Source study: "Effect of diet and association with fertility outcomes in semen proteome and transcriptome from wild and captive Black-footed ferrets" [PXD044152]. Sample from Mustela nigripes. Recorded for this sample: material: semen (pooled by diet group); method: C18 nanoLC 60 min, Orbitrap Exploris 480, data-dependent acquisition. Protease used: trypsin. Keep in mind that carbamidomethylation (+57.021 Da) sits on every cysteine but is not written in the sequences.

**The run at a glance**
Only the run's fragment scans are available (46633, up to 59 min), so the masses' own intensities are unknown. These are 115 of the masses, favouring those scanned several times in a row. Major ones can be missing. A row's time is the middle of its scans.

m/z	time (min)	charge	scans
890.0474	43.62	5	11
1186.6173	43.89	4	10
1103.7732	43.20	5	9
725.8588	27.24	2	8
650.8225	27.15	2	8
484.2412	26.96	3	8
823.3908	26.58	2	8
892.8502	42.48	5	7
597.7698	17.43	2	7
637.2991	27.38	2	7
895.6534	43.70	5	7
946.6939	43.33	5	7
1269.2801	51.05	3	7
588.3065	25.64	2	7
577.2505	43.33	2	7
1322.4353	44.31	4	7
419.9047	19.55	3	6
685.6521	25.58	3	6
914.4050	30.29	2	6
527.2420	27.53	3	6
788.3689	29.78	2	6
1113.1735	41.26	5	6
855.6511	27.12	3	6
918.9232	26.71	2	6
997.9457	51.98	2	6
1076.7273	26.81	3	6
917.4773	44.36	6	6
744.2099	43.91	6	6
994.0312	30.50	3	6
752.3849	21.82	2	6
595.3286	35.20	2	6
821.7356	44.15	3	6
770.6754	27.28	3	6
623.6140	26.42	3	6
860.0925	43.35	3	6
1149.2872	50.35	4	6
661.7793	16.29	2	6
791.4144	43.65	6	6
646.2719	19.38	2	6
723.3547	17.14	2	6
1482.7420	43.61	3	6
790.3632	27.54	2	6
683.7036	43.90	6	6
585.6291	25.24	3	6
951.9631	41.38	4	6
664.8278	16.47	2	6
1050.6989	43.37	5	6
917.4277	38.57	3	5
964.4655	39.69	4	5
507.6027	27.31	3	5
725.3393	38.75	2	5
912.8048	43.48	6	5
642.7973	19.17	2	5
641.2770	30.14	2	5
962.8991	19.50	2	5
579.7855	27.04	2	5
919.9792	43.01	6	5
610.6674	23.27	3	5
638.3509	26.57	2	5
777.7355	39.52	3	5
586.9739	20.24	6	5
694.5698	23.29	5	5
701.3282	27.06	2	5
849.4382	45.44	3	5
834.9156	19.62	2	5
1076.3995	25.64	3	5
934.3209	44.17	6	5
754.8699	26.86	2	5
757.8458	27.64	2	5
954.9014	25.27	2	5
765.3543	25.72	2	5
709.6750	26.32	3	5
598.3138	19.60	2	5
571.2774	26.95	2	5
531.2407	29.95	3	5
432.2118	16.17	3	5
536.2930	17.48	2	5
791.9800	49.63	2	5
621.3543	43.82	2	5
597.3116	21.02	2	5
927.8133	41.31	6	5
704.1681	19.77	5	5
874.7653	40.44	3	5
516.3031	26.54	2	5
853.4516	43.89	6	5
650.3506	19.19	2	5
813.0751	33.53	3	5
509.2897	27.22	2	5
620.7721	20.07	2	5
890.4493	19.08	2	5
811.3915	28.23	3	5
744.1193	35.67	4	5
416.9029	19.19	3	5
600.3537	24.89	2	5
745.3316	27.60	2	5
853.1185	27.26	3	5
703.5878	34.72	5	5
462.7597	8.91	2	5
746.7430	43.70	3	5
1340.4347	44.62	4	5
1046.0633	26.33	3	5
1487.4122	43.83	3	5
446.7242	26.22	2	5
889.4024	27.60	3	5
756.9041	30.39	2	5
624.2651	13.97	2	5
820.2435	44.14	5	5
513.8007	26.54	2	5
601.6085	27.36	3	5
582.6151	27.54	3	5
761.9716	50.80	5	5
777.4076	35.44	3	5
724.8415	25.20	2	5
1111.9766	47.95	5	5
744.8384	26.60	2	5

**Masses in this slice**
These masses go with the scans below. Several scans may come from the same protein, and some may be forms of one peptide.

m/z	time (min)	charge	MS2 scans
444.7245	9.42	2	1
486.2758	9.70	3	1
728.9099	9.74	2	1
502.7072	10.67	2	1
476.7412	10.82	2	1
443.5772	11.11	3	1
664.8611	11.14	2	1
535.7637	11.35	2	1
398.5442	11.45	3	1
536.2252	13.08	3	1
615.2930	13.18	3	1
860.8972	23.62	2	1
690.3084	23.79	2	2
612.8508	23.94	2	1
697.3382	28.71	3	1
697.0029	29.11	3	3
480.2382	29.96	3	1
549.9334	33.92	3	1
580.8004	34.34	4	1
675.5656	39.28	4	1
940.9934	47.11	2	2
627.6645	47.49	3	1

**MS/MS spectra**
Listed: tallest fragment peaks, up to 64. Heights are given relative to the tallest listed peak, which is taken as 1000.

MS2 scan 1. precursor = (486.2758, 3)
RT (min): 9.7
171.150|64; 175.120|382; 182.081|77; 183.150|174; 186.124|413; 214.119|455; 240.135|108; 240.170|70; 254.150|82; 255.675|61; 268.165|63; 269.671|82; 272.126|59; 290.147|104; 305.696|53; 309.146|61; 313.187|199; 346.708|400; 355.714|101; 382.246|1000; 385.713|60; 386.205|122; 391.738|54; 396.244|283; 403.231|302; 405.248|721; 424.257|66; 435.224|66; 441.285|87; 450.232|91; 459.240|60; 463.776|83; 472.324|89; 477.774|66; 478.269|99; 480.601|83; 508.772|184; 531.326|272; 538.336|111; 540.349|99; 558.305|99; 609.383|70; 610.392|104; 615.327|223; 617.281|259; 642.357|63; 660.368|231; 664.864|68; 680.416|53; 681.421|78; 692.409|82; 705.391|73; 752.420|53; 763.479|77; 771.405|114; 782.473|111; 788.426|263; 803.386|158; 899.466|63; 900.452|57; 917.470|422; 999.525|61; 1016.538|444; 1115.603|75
Assigned peaks: 175.120 is y1, 290.147 is y2, 403.231 is y3, 531.326 is y4, 660.368 is y5, 788.426 is y6, 917.470 is y7, 459.240 is y7^2, 1016.538 is y8, 508.772 is y8^2, 1115.603 is y9, 558.305 is y9^2, 615.327 is y10^2, 664.864 is y11^2, 441.285 is b4, 540.349 is b5, 386.205 is y3-NH3, 642.357 is y5-H2O, 771.405 is y6-NH3, 385.713 is y6-H2O^2, 899.466 is y7-H2O, 900.452 is y7-NH3, 450.232 is y7-H2O^2, 999.525 is y8-NH3, 424.257 is b4-NH3, 480.601 is precursor-NH3^3, 313.187 is internal-VNV
Match: KVNVVEQEKIDR
Assignment confidence: high
Source protein: Enolase (ENO1, A0A8U0T2G8, Mustela putorius)

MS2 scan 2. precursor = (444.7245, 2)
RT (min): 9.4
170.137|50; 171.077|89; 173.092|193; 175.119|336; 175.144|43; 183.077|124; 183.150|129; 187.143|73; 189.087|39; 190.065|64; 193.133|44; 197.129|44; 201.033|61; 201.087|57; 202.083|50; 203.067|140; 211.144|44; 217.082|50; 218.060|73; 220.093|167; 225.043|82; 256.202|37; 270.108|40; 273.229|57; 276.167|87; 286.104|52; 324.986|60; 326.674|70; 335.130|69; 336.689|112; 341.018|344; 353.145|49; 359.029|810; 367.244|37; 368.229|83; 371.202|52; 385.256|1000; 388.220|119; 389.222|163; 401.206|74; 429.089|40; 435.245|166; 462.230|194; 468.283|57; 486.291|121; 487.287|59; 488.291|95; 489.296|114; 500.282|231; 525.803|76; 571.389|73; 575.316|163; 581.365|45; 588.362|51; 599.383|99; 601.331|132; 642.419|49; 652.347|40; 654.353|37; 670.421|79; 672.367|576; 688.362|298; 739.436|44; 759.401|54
Assigned peaks: 175.119 is y1, 385.256 is y3, 500.282 is y4, 601.331 is y5, 688.362 is y6, 759.401 is y7, 201.087 is b2, 367.244 is y3-H2O, 368.229 is y3-NH3, 371.202 is y7-H2O^2, 183.077 is b2-H2O, 270.108 is b3-H2O, 173.092 is a2
Match: EASTDPIR
Assignment confidence: high
Source protein: A-kinase anchor protein 3 isoform X1 (AKAP3, A0A8U0NL32, Mustela putorius)

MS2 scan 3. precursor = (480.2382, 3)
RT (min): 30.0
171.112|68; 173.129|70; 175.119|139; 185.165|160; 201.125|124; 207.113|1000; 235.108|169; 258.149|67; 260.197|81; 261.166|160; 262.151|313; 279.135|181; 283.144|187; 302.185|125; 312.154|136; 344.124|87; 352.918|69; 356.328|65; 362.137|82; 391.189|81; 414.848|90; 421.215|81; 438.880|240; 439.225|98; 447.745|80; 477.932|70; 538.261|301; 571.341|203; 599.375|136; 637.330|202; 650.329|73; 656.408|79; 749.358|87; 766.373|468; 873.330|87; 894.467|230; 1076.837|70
Assigned peaks: 175.119 is y1, 262.151 is y2, 391.189 is y3, 538.261 is y4, 637.330 is y5, 766.373 is y6, 894.467 is y7, 235.108 is b2, 439.225 is y7-NH3^2, 207.113 is a2
Match: SFFYKEVFESR
Assignment confidence: high
Source protein: A-kinase anchor protein 3 isoform X1 (AKAP3, A0A8U0NL32, Mustela putorius)

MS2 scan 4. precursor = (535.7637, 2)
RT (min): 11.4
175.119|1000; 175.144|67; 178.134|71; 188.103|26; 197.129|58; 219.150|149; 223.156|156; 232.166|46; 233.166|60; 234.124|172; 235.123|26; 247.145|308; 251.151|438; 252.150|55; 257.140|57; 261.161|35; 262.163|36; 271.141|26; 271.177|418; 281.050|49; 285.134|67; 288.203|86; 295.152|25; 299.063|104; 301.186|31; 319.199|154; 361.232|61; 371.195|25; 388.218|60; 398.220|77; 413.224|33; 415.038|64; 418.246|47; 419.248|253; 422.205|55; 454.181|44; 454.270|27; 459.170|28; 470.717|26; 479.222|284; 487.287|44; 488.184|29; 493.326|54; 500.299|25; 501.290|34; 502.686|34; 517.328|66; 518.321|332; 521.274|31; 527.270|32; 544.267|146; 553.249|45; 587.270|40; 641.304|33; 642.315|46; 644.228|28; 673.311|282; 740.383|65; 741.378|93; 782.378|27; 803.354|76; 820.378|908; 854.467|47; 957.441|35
Assigned peaks: 175.119 is y1, 413.224 is y3, 544.267 is y4, 673.311 is y5, 820.378 is y6, 957.441 is y7, 479.222 is y7^2, 251.151 is b2, 398.220 is b3, 295.152 is y2-NH3, 803.354 is y6-NH3, 223.156 is a2, 257.140 is internal-HF-CO, 285.134 is internal-HF
Match: LHFEMTHR
Assignment confidence: high
Source protein: A-kinase anchor protein 3 isoform X1 (AKAP3, A0A8U0NL32, Mustela putorius)

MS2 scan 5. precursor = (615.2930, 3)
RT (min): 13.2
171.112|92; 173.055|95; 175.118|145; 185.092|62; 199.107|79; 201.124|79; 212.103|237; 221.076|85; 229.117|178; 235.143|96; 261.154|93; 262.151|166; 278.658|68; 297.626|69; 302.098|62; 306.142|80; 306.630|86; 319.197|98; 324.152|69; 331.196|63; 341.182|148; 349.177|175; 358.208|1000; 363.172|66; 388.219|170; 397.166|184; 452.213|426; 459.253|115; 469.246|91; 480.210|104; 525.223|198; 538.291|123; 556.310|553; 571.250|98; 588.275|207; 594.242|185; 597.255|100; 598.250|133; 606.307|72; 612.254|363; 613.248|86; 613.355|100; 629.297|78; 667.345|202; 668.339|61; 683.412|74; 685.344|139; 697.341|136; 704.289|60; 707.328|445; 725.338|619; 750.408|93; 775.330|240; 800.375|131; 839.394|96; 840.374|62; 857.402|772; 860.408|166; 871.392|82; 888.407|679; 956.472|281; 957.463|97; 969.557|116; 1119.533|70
Assigned peaks: 261.154 is y2, 358.208 is y3, 459.253 is y4, 556.310 is y5, 278.658 is y5^2, 685.344 is y6, 800.375 is y7, 857.402 is y8, 956.472 is y9, 1119.533 is y10, 397.166 is b3, 525.223 is b4, 612.254 is b5, 306.630 is b5^2, 725.338 is b6, 363.172 is b6^2, 888.407 is b7, 341.182 is y3-NH3, 538.291 is y5-H2O, 667.345 is y6-H2O, 839.394 is y8-H2O, 840.374 is y8-NH3, 594.242 is b5-H2O, 297.626 is b5-H2O^2, 707.328 is b6-H2O, 871.392 is b7-NH3, 571.250 is b10-H2O^2, 697.341 is a6, 860.408 is a7, 171.112 is internal-PT-CO, 173.055 is internal-GD, 199.107 is internal-PT, 201.124 is internal-SL, 212.103 is internal-PN, 302.098 is internal-GDE
Match: CVHQSLYVGDEPTPNK
Assignment confidence: high
Source protein: A-kinase anchor protein 3 isoform X1 (AKAP3, A0A8U0NL32, Mustela putorius)

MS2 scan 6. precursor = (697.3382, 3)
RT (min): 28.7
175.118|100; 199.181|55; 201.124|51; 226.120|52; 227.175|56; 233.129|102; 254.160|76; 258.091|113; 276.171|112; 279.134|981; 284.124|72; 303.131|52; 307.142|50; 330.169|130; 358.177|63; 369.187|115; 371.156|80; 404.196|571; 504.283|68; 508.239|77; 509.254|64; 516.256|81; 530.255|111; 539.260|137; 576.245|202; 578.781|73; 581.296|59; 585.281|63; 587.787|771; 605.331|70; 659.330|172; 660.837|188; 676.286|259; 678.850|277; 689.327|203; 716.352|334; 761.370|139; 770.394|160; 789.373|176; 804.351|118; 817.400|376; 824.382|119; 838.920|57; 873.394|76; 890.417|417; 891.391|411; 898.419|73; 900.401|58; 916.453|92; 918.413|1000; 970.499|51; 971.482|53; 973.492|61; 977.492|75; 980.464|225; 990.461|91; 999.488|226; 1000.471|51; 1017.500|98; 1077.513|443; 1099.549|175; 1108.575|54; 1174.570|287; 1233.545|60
Assigned peaks: 307.142 is y2, 404.196 is y3, 576.245 is y5, 689.327 is y6, 804.351 is y7, 891.391 is y8, 990.461 is y9, 1233.545 is y12, 971.482 is y19^2, 276.171 is b2, 970.499 is b10, 1099.549 is b11, 873.394 is y8-H2O, 898.419 is y18-H2O^2
Match: FKPGESPLGGEVSDLGDPCK isolated at M+1
Assignment confidence: high
Source protein: A-kinase anchor protein 3 isoform X1 (AKAP3, A0A8U0NL32, Mustela putorius)

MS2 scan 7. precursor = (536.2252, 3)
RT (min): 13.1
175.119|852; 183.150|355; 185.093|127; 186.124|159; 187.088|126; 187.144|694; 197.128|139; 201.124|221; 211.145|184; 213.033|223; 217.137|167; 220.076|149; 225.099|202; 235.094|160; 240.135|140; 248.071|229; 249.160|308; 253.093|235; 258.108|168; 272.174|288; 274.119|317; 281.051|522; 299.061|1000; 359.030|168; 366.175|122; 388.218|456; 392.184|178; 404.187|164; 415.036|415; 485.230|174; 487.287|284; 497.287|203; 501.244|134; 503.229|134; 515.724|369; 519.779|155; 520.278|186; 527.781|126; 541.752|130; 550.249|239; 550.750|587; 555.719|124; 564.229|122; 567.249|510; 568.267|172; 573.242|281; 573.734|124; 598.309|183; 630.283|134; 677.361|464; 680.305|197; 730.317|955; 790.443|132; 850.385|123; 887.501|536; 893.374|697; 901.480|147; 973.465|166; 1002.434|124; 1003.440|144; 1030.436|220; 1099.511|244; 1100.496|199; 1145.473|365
Assigned peaks: 175.119 is y1, 404.187 is y3, 567.249 is y4, 730.317 is y5, 893.374 is y6, 1030.436 is y7, 515.724 is y7^2, 1145.473 is y8, 573.242 is y8^2, 680.305 is y10^2, 248.071 is b2, 564.229 is y8-H2O^2, 220.076 is a2, 366.175 is internal-IDH
Match: SCTIDHYYYNDR
Assignment confidence: high
Source protein: Prostate and testis expressed 2 (M3Y592, Mustela putorius)

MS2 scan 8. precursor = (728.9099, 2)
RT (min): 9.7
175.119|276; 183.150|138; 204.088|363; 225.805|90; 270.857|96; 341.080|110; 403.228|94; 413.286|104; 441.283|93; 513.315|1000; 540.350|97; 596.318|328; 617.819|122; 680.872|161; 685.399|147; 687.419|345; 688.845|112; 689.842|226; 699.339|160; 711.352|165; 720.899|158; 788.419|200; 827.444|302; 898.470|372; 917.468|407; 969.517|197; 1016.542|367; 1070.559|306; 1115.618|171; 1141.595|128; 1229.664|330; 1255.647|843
Same neutral mass as scan 1, at another charge and at about the same time. The peaks in common include scan 1's b4, b5, y1, y3, y6, y7, y8 and y9.
Assigned peaks: 175.119 is y1, 403.228 is y3, 788.419 is y6, 917.468 is y7, 1016.542 is y8, 1115.618 is y9, 1229.664 is y10, 441.283 is b4, 540.350 is b5, 513.315 is y4-H2O, 413.286 is a4
Match: KVNVVEQEKIDR
Assignment confidence: high
Source protein: Enolase (ENO1, A0A8U0T2G8, Mustela putorius)

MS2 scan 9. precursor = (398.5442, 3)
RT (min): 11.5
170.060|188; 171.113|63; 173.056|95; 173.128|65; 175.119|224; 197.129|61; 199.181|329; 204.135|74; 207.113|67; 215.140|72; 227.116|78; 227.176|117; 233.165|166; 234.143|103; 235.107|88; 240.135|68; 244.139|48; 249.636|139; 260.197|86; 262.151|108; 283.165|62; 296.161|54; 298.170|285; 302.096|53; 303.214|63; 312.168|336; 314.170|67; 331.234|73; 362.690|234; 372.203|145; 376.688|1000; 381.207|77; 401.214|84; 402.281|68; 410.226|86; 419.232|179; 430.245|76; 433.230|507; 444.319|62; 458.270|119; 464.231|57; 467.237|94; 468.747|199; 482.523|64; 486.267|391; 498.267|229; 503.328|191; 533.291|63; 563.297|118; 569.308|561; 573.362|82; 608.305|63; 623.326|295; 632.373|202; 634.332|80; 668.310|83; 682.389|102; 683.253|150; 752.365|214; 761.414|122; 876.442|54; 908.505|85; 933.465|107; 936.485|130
Assigned peaks: 303.214 is y2, 402.281 is y3, 503.328 is y4, 632.373 is y5, 761.414 is y6, 381.207 is y6^2, 876.442 is y7, 933.465 is y8, 467.237 is y8^2, 372.203 is y6-H2O^2, 233.165 is a2
Match: FLGDEETVRK
Assignment confidence: fairly high
Source protein: Phosphoglycerate mutase (PGAM2, M3Z3D3, Mustela putorius)
Further peaks fit a co-eluting peptide: SRLEHELAIK (3+), giving 244.139 is b2, 260.197 is y2, 331.234 is y3, 444.319 is y4, 486.267 is b4, 573.362 is y5, 623.326 is b5, 752.365 is b6, 936.485 is b8

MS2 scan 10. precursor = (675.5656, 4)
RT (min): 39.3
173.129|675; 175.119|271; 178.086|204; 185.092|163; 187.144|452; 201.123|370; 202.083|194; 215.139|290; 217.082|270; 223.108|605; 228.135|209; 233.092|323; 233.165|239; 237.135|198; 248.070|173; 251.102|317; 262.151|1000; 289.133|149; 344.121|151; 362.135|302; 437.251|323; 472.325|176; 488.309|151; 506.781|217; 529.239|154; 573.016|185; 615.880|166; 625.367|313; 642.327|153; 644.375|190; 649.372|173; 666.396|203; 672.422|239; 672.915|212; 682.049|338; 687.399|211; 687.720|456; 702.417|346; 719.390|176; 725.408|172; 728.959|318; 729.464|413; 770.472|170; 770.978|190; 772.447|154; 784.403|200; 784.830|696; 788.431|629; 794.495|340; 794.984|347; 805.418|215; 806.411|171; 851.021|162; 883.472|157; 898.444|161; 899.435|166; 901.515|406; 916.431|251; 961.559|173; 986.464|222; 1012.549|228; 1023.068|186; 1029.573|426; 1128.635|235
Assigned peaks: 187.144 is y3^2, 488.309 is y4, 625.367 is y5, 788.431 is y6, 901.515 is y7, 1029.573 is y8, 1128.635 is y9, 916.431 is y15^2, 251.102 is b2, 1012.549 is y8-NH3, 506.781 is y8-NH3^2, 233.092 is b2-H2O, 362.135 is b3-H2O, 223.108 is a2, 529.239 is internal-IYHD
Match: YSELSCKPCEEGMVQIYHDLLK
Assignment confidence: fairly high
Source protein: Prostate and testis expressed 2 (M3Y592, Mustela putorius)

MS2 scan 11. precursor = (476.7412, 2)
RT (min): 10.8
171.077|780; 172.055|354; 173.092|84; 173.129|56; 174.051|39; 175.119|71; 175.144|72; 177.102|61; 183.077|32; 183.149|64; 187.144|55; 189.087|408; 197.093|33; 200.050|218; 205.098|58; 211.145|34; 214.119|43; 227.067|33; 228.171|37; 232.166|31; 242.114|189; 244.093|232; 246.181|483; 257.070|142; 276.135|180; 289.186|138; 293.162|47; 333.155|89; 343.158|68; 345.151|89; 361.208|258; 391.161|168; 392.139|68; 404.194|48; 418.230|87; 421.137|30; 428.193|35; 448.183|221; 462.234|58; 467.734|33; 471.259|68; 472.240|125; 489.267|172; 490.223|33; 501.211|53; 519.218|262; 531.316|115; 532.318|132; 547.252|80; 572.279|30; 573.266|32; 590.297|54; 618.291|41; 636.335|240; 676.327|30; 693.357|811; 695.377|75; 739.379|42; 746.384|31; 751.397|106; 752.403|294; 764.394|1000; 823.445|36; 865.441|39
Assigned peaks: 246.181 is y2, 361.208 is y3, 489.267 is y4, 636.335 is y5, 693.357 is y6, 764.394 is y7, 865.441 is y8, 189.087 is b2, 228.171 is y2-H2O, 471.259 is y4-H2O, 472.240 is y4-NH3, 676.327 is y6-NH3, 746.384 is y7-H2O, 171.077 is b2-H2O, 242.114 is b3-H2O, 467.734 is precursor-H2O^2, 173.092 is internal-TA, 177.102 is internal-GF-CO, 205.098 is internal-GF, 244.093 is internal-QD, 276.135 is internal-FQ, 333.155 is internal-GFQ, 391.161 is internal-FQD, 404.194 is internal-AGFQ, 448.183 is internal-GFQD
Match: STAGFQDVK
Assignment confidence: high
Source protein: A-kinase anchor protein 3 isoform X1 (AKAP3, A0A8U0NL32, Mustela putorius)

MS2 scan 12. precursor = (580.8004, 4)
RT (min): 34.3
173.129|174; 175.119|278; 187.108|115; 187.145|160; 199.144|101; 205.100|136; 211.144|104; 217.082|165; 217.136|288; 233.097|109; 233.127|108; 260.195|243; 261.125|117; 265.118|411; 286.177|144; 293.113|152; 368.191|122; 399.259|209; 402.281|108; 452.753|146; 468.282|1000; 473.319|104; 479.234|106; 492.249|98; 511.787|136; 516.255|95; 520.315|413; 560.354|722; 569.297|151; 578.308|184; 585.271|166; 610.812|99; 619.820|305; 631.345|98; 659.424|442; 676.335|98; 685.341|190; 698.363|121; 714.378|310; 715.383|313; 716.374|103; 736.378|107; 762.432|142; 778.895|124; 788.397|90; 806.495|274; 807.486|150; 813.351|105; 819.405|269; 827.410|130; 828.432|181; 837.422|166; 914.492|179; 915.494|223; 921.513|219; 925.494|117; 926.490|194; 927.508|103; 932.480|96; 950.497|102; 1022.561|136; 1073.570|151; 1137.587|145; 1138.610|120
Assigned peaks: 175.119 is y1, 402.281 is y3, 473.319 is y4, 560.354 is y5, 659.424 is y6, 806.495 is y7, 921.513 is y8, 1022.561 is y9, 511.787 is y9^2, 1137.587 is y10, 569.297 is y10^2, 619.820 is y11^2, 685.341 is y12^2, 479.234 is b4, 578.308 is b5, 736.378 is b7, 837.422 is b8, 950.497 is b9, 452.753 is y8-NH3^2, 610.812 is y11-H2O^2, 676.335 is y12-H2O^2, 819.405 is b8-H2O, 932.480 is b9-H2O
Match: NLHNVTGTLMTDTDFVSAVKR isolated at M+1
Assignment confidence: high
Source protein: A-kinase anchor protein 3 isoform X1 (AKAP3, A0A8U0NL32, Mustela putorius)

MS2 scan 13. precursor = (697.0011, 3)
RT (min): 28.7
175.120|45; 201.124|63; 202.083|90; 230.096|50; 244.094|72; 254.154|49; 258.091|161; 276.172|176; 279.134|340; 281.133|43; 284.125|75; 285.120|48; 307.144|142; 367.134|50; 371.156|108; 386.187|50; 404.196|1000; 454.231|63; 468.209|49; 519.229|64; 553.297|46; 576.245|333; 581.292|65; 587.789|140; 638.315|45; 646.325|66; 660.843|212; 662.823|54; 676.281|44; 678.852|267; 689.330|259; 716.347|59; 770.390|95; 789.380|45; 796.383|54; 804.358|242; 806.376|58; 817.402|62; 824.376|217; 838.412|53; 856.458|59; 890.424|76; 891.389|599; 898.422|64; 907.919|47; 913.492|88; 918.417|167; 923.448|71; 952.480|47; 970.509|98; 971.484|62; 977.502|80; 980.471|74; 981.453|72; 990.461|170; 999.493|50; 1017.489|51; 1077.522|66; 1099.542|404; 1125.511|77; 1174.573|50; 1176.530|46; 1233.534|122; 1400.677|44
Assigned peaks: 307.144 is y2, 404.196 is y3, 519.229 is y4, 576.245 is y5, 689.330 is y6, 804.358 is y7, 891.389 is y8, 990.461 is y9, 1176.530 is y11, 1233.534 is y12, 971.484 is y19^2, 276.172 is b2, 646.325 is b6, 856.458 is b8, 913.492 is b9, 970.509 is b10, 1099.542 is b11, 1400.677 is b14, 386.187 is y3-H2O, 898.422 is y18-H2O^2, 952.480 is b10-H2O, 230.096 is internal-PC-CO, 244.094 is internal-GGE, 258.091 is internal-PC, 284.125 is internal-PGE, 371.156 is internal-PGES, 454.231 is internal-PLGGE, 468.209 is internal-PGESP, 553.297 is internal-PLGGEV, 581.292 is internal-PGESPL
Match: FKPGESPLGGEVSDLGDPCK
Assignment confidence: high
Source protein: A-kinase anchor protein 3 isoform X1 (AKAP3, A0A8U0NL32, Mustela putorius)

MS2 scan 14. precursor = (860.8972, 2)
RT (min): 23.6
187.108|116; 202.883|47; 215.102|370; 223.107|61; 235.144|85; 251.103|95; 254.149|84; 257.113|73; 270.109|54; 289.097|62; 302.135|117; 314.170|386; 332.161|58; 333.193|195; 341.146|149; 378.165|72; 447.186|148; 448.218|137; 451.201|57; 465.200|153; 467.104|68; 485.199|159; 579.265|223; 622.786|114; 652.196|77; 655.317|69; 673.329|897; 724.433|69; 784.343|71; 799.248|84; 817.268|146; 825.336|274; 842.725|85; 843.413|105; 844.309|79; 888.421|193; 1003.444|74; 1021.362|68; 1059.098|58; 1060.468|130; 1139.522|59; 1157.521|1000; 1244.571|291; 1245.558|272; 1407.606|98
Assigned peaks: 333.193 is y2, 448.218 is y3, 673.329 is y5, 888.421 is y7, 1003.444 is y8, 1060.468 is y9, 1157.521 is y10, 579.265 is y10^2, 622.786 is y11^2, 1407.606 is y12, 215.102 is b2, 314.170 is b3, 655.317 is y5-H2O, 1139.522 is y10-H2O, 187.108 is a2, 223.107 is internal-YS-CO, 251.103 is internal-YS, 270.109 is internal-PGD, 341.146 is internal-PQD, 378.165 is internal-DVY, 465.200 is internal-DVYS, 485.199 is internal-PGDSQ
Match: VDVYSPGDSQPQDWK
Assignment confidence: high
Source protein: A-kinase anchor protein 3 isoform X1 (AKAP3, A0A8U0NL32, Mustela putorius)

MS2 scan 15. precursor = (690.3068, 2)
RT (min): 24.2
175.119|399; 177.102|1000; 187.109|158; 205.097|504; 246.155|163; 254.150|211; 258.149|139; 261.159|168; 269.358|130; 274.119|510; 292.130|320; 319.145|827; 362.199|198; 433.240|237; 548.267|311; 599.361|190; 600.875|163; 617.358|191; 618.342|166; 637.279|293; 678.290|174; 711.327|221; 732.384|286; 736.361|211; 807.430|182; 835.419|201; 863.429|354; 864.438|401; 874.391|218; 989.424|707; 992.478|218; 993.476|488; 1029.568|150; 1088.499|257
Assigned peaks: 261.159 is y2, 362.199 is y3, 433.240 is y4, 548.267 is y5, 711.327 is y6, 874.391 is y7, 989.424 is y8, 1088.499 is y9, 205.097 is b2, 292.130 is b3, 274.119 is b3-H2O, 177.102 is a2, 187.109 is internal-SV
Match: GFSVDYYN[+0.9840]ATNK
Assignment confidence: high
Source protein: A-kinase anchor protein 3 isoform X1 (AKAP3, A0A8U0NL32, Mustela putorius)

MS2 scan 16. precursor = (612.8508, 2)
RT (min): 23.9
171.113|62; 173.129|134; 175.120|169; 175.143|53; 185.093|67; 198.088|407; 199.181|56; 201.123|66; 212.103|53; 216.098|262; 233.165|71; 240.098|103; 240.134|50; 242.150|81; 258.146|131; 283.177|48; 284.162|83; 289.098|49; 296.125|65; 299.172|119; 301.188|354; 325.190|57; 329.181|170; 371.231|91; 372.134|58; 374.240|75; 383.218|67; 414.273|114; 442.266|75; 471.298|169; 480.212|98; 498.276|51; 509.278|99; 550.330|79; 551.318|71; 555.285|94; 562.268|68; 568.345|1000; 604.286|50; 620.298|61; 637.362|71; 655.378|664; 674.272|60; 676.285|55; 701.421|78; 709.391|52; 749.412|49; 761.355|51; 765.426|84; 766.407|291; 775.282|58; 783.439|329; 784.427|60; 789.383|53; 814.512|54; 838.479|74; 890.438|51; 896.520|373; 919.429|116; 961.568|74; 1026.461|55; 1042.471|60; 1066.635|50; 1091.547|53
Assigned peaks: 374.240 is y3, 471.298 is y4, 568.345 is y5, 655.378 is y6, 783.439 is y7, 896.520 is y8, 1066.635 is y10, 216.098 is b3, 329.181 is b4, 442.266 is b5, 551.318 is y5-NH3, 637.362 is y6-H2O, 765.426 is y7-H2O, 766.407 is y7-NH3, 383.218 is y7-H2O^2, 198.088 is b3-H2O, 301.188 is a4, 414.273 is a5, 171.113 is internal-GL, 185.093 is internal-SP, 212.103 is internal-PN, 240.134 is internal-SGL-H2O, 242.150 is internal-LQ, 258.146 is internal-SGL, 325.190 is internal-PNL, 371.231 is internal-SGLL
Match: ASGLLQSPPNLK
Assignment confidence: high
Source protein: A-kinase anchor protein 3 isoform X1 (AKAP3, A0A8U0NL32, Mustela putorius)

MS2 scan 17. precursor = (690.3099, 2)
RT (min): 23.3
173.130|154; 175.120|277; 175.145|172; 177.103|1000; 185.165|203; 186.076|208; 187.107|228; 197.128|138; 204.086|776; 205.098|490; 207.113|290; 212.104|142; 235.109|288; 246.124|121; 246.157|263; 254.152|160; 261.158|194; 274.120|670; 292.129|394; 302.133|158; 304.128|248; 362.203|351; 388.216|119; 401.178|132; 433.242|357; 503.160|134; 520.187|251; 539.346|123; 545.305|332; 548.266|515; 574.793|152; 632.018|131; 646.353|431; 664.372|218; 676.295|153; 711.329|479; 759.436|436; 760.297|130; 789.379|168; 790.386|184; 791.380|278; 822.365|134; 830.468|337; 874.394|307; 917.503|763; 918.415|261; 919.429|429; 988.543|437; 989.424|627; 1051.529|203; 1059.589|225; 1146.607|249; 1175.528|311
The same precursor as scan 15. Recurring here: scan 15's b3, y2, y3, y4, y5, y6, y7 and y8.
Assigned peaks: 261.158 is y2, 362.203 is y3, 433.242 is y4, 548.266 is y5, 711.329 is y6, 874.394 is y7, 989.424 is y8, 1175.528 is y10, 205.098 is b2, 292.129 is b3, 274.120 is b3-H2O, 177.103 is a2, 302.133 is internal-SVD
Match: GFSVDYYN[+0.9840]ATNK
Assignment confidence: high
Source protein: A-kinase anchor protein 3 isoform X1 (AKAP3, A0A8U0NL32, Mustela putorius)

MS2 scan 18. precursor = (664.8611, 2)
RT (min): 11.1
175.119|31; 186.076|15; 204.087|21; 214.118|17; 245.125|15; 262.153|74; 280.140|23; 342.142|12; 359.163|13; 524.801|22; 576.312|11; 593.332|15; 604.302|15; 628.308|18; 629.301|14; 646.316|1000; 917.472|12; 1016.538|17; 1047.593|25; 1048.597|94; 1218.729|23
Relative to scan 8, this peptide measures about 128.10 Da lighter. The peaks in common include scan 8's y1, y7 and y8.
Assigned peaks: 175.119 is y1, 917.472 is y7, 1016.538 is y8, 214.118 is b2
Match: VNVVEQEKIDR
Assignment confidence: fairly high
Source protein: Enolase (ENO1, A0A8U0T2G8, Mustela putorius)

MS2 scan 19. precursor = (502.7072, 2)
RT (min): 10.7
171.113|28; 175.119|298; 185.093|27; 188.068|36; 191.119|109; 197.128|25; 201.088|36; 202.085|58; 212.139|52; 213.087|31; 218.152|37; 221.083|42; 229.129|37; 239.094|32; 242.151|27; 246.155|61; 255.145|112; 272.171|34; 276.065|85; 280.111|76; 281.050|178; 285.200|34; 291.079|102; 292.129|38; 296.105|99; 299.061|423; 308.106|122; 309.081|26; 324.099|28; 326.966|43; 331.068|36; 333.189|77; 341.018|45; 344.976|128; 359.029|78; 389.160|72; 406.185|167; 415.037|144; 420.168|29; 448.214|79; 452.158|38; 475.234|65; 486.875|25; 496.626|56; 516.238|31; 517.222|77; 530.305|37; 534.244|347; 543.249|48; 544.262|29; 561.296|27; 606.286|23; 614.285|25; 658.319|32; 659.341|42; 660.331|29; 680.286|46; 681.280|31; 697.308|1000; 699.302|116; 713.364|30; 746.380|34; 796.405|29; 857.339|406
Assigned peaks: 175.119 is y1, 246.155 is y2, 406.185 is y3, 534.244 is y4, 697.308 is y5, 857.339 is y6, 308.106 is b2, 229.129 is y2-NH3, 389.160 is y3-NH3, 516.238 is y4-H2O, 517.222 is y4-NH3, 680.286 is y5-NH3, 280.111 is a2, 292.129 is internal-YQ, 296.105 is internal-CY-CO, 324.099 is internal-CY, 452.158 is internal-CYQ
Match: FCYQCAR
Assignment confidence: high
Source protein: Prostate and testis expressed 2 (M3Y592, Mustela putorius)

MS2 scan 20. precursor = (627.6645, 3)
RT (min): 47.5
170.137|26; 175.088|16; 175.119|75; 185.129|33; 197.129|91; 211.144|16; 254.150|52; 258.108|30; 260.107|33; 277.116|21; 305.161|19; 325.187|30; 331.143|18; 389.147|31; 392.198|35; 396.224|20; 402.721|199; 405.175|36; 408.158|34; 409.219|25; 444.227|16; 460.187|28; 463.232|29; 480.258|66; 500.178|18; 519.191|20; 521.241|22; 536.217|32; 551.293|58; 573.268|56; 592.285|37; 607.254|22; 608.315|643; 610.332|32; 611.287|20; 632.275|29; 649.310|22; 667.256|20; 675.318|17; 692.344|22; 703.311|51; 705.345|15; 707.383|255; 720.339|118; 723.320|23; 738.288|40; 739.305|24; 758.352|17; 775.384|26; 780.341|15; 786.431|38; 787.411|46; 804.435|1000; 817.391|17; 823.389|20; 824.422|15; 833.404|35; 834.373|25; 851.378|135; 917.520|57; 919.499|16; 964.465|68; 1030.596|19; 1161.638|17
Assigned peaks: 175.119 is y1, 409.219 is y3, 480.258 is y4, 551.293 is y5, 608.315 is y6, 707.383 is y7, 804.435 is y8, 402.721 is y8^2, 917.520 is y9, 1030.596 is y10, 1161.638 is y11, 185.129 is b2, 444.227 is b4, 573.268 is b5, 720.339 is b6, 851.378 is b7, 964.465 is b8, 305.161 is y2-NH3, 463.232 is y4-NH3, 786.431 is y8-H2O, 787.411 is y8-NH3, 703.311 is b6-NH3, 692.344 is a6, 823.389 is a7, 197.129 is internal-PV, 211.144 is internal-LP, 254.150 is internal-PVG, 258.108 is internal-QE, 260.107 is internal-MQ, 277.116 is internal-EF, 325.187 is internal-PVGA, 331.143 is internal-AMQ, 389.147 is internal-MQE, 392.198 is internal-FMI, 396.224 is internal-PVGAA, 405.175 is internal-QEF, 408.158 is internal-EFM, 460.187 is internal-AMQE, 521.241 is internal-EFMI, 536.217 is internal-MQEF
Match: LAMQEFMILPVGAASFR
Assignment confidence: high
Source protein: Enolase (ENO1, A0A8U0T2G8, Mustela putorius)

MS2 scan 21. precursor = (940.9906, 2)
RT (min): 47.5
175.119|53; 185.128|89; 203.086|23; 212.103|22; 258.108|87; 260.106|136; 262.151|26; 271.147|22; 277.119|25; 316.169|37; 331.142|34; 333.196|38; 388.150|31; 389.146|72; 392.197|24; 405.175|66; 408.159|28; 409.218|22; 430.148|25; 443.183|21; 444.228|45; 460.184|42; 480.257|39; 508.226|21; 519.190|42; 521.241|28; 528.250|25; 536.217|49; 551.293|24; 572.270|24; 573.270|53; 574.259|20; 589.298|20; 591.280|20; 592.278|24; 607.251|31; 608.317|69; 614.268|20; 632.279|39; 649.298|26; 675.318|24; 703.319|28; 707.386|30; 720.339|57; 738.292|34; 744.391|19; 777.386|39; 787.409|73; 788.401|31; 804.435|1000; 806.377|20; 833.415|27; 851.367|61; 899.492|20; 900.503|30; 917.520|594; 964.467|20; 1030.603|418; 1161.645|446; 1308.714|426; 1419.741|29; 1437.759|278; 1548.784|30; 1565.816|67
The same neutral mass as scan 20, at another charge and at about the same time. The peaks in common include scan 20's y4, y5, y6, y7, y8, y9, y10 and y11.
Assigned peaks: 175.119 is y1, 409.218 is y3, 480.257 is y4, 551.293 is y5, 608.317 is y6, 707.386 is y7, 804.435 is y8, 917.520 is y9, 1030.603 is y10, 1161.645 is y11, 1308.714 is y12, 1437.759 is y13, 1565.816 is y14, 185.128 is b2, 316.169 is b3, 444.228 is b4, 573.270 is b5, 720.339 is b6, 964.467 is b8, 392.197 is y3-NH3, 787.409 is y8-NH3, 1419.741 is y13-H2O, 1548.784 is y14-NH3, 703.319 is b6-NH3, 203.086 is internal-AM, 258.108 is internal-QE, 260.106 is internal-MQ, 277.119 is internal-EF, 331.142 is internal-AMQ, 389.146 is internal-MQE, 405.175 is internal-QEF, 408.159 is internal-EFM, 460.184 is internal-AMQE, 521.241 is internal-EFMI, 536.217 is internal-MQEF
Match: LAMQEFMILPVGAASFR
Assignment confidence: high
Source protein: Enolase (ENO1, A0A8U0T2G8, Mustela putorius)

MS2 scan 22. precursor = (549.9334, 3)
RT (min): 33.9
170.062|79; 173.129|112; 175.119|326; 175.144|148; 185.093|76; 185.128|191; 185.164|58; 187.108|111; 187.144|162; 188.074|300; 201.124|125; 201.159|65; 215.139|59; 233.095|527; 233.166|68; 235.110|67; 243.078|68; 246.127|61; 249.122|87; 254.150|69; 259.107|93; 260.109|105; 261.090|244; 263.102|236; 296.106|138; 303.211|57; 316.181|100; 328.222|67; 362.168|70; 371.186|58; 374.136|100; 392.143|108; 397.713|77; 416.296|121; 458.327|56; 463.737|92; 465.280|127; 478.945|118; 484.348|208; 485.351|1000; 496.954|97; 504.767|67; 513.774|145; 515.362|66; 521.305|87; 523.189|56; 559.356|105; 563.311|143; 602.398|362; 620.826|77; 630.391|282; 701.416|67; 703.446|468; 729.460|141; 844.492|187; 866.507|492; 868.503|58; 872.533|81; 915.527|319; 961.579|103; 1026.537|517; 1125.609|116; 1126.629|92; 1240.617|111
Assigned peaks: 175.119 is y1, 303.211 is y2, 416.296 is y3, 515.362 is y4, 602.398 is y5, 703.446 is y6, 866.507 is y7, 1026.537 is y8, 513.774 is y8^2, 1125.609 is y9, 563.311 is y9^2, 1240.617 is y10, 620.826 is y10^2, 261.090 is b2, 523.189 is b4, 504.767 is y8-H2O^2, 243.078 is b2-H2O, 233.095 is a2, 362.168 is internal-FDV, 374.136 is internal-EFD-H2O, 392.143 is internal-EFD
Match: MEFDVCYTSVLKR
Assignment confidence: high
Source protein: Phosphoglycerate mutase (PGAM2, M3Z3D3, Mustela putorius)

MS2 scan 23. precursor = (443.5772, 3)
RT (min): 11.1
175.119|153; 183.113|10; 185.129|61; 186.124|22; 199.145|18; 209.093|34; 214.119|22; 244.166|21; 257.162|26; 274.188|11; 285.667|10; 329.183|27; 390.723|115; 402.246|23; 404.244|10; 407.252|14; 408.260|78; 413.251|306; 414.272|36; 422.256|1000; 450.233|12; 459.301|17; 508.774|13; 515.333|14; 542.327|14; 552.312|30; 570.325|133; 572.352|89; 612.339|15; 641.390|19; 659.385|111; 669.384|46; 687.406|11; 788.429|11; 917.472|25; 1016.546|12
Same neutral mass as scan 18, at another charge and at about the same time. Shared peaks include that scan's b2, y1, y7 and y8.
Assigned peaks: 175.119 is y1, 788.429 is y6, 917.472 is y7, 1016.546 is y8, 508.774 is y8^2, 214.119 is b2, 257.162 is y4-H2O^2, 450.233 is y7-H2O^2, 186.124 is a2
Match: VNVVEQEKIDR
Assignment confidence: fairly high
Source protein: Enolase (ENO1, A0A8U0T2G8, Mustela putorius)

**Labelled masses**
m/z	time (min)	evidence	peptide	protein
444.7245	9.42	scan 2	EASTDPIR	AKAP3
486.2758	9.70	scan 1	KVNVVEQEKIDR	ENO1
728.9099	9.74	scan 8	KVNVVEQEKIDR	ENO1
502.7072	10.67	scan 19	FCYQCAR	Prostate and testis expressed 2 (M3Y592)
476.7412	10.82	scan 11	STAGFQDVK	AKAP3
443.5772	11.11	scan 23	VNVVEQEKIDR	ENO1
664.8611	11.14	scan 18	VNVVEQEKIDR	ENO1
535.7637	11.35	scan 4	LHFEMTHR	AKAP3
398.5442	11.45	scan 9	FLGDEETVRK	PGAM2
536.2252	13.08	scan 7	SCTIDHYYYNDR	Prostate and testis expressed 2 (M3Y592)
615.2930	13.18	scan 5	CVHQSLYVGDEPTPNK	AKAP3
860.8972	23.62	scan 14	VDVYSPGDSQPQDWK	AKAP3
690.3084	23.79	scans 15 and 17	GFSVDYYN[+0.9840]ATNK	AKAP3
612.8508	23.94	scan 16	ASGLLQSPPNLK	AKAP3
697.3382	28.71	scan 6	FKPGESPLGGEVSDLGDPCK isolated at M+1	AKAP3
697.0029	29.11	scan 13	FKPGESPLGGEVSDLGDPCK	AKAP3
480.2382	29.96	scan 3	SFFYKEVFESR	AKAP3
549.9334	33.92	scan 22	MEFDVCYTSVLKR	PGAM2
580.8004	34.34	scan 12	NLHNVTGTLMTDTDFVSAVKR isolated at M+1	AKAP3
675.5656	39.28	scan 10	YSELSCKPCEEGMVQIYHDLLK	Prostate and testis expressed 2 (M3Y592)
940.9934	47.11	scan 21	LAMQEFMILPVGAASFR	ENO1
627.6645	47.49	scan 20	LAMQEFMILPVGAASFR	ENO1

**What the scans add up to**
- Scans 1, 8, 18, 20, 21 and 23: 3 peptides of Enolase (ENO1, A0A8U0T2G8, Mustela putorius). These scans cover residues 81-92 and 163-179 of its 434 residues.
- Scans 2, 3, 4, 5, 6, 11, 12, 13, 14, 15, 16 and 17: 10 peptides of A-kinase anchor protein 3 isoform X1 (AKAP3, A0A8U0NL32, Mustela putorius). These scans cover residues 17-31, 42-49, 61-101, 107-114, 164-179, 212-223, 249-259 and 350-370 of its 866 residues.
- Scans 7, 10 and 19: 3 peptides of Prostate and testis expressed 2 (M3Y592, Mustela putorius). These scans cover residues 31-37, 61-72 and 81-102 of its 140 residues.
- Scans 9 and 22: 2 peptides of Phosphoglycerate mutase (PGAM2, M3Z3D3, Mustela putorius). These scans cover residues 50-62 and 232-241 of its 253 residues.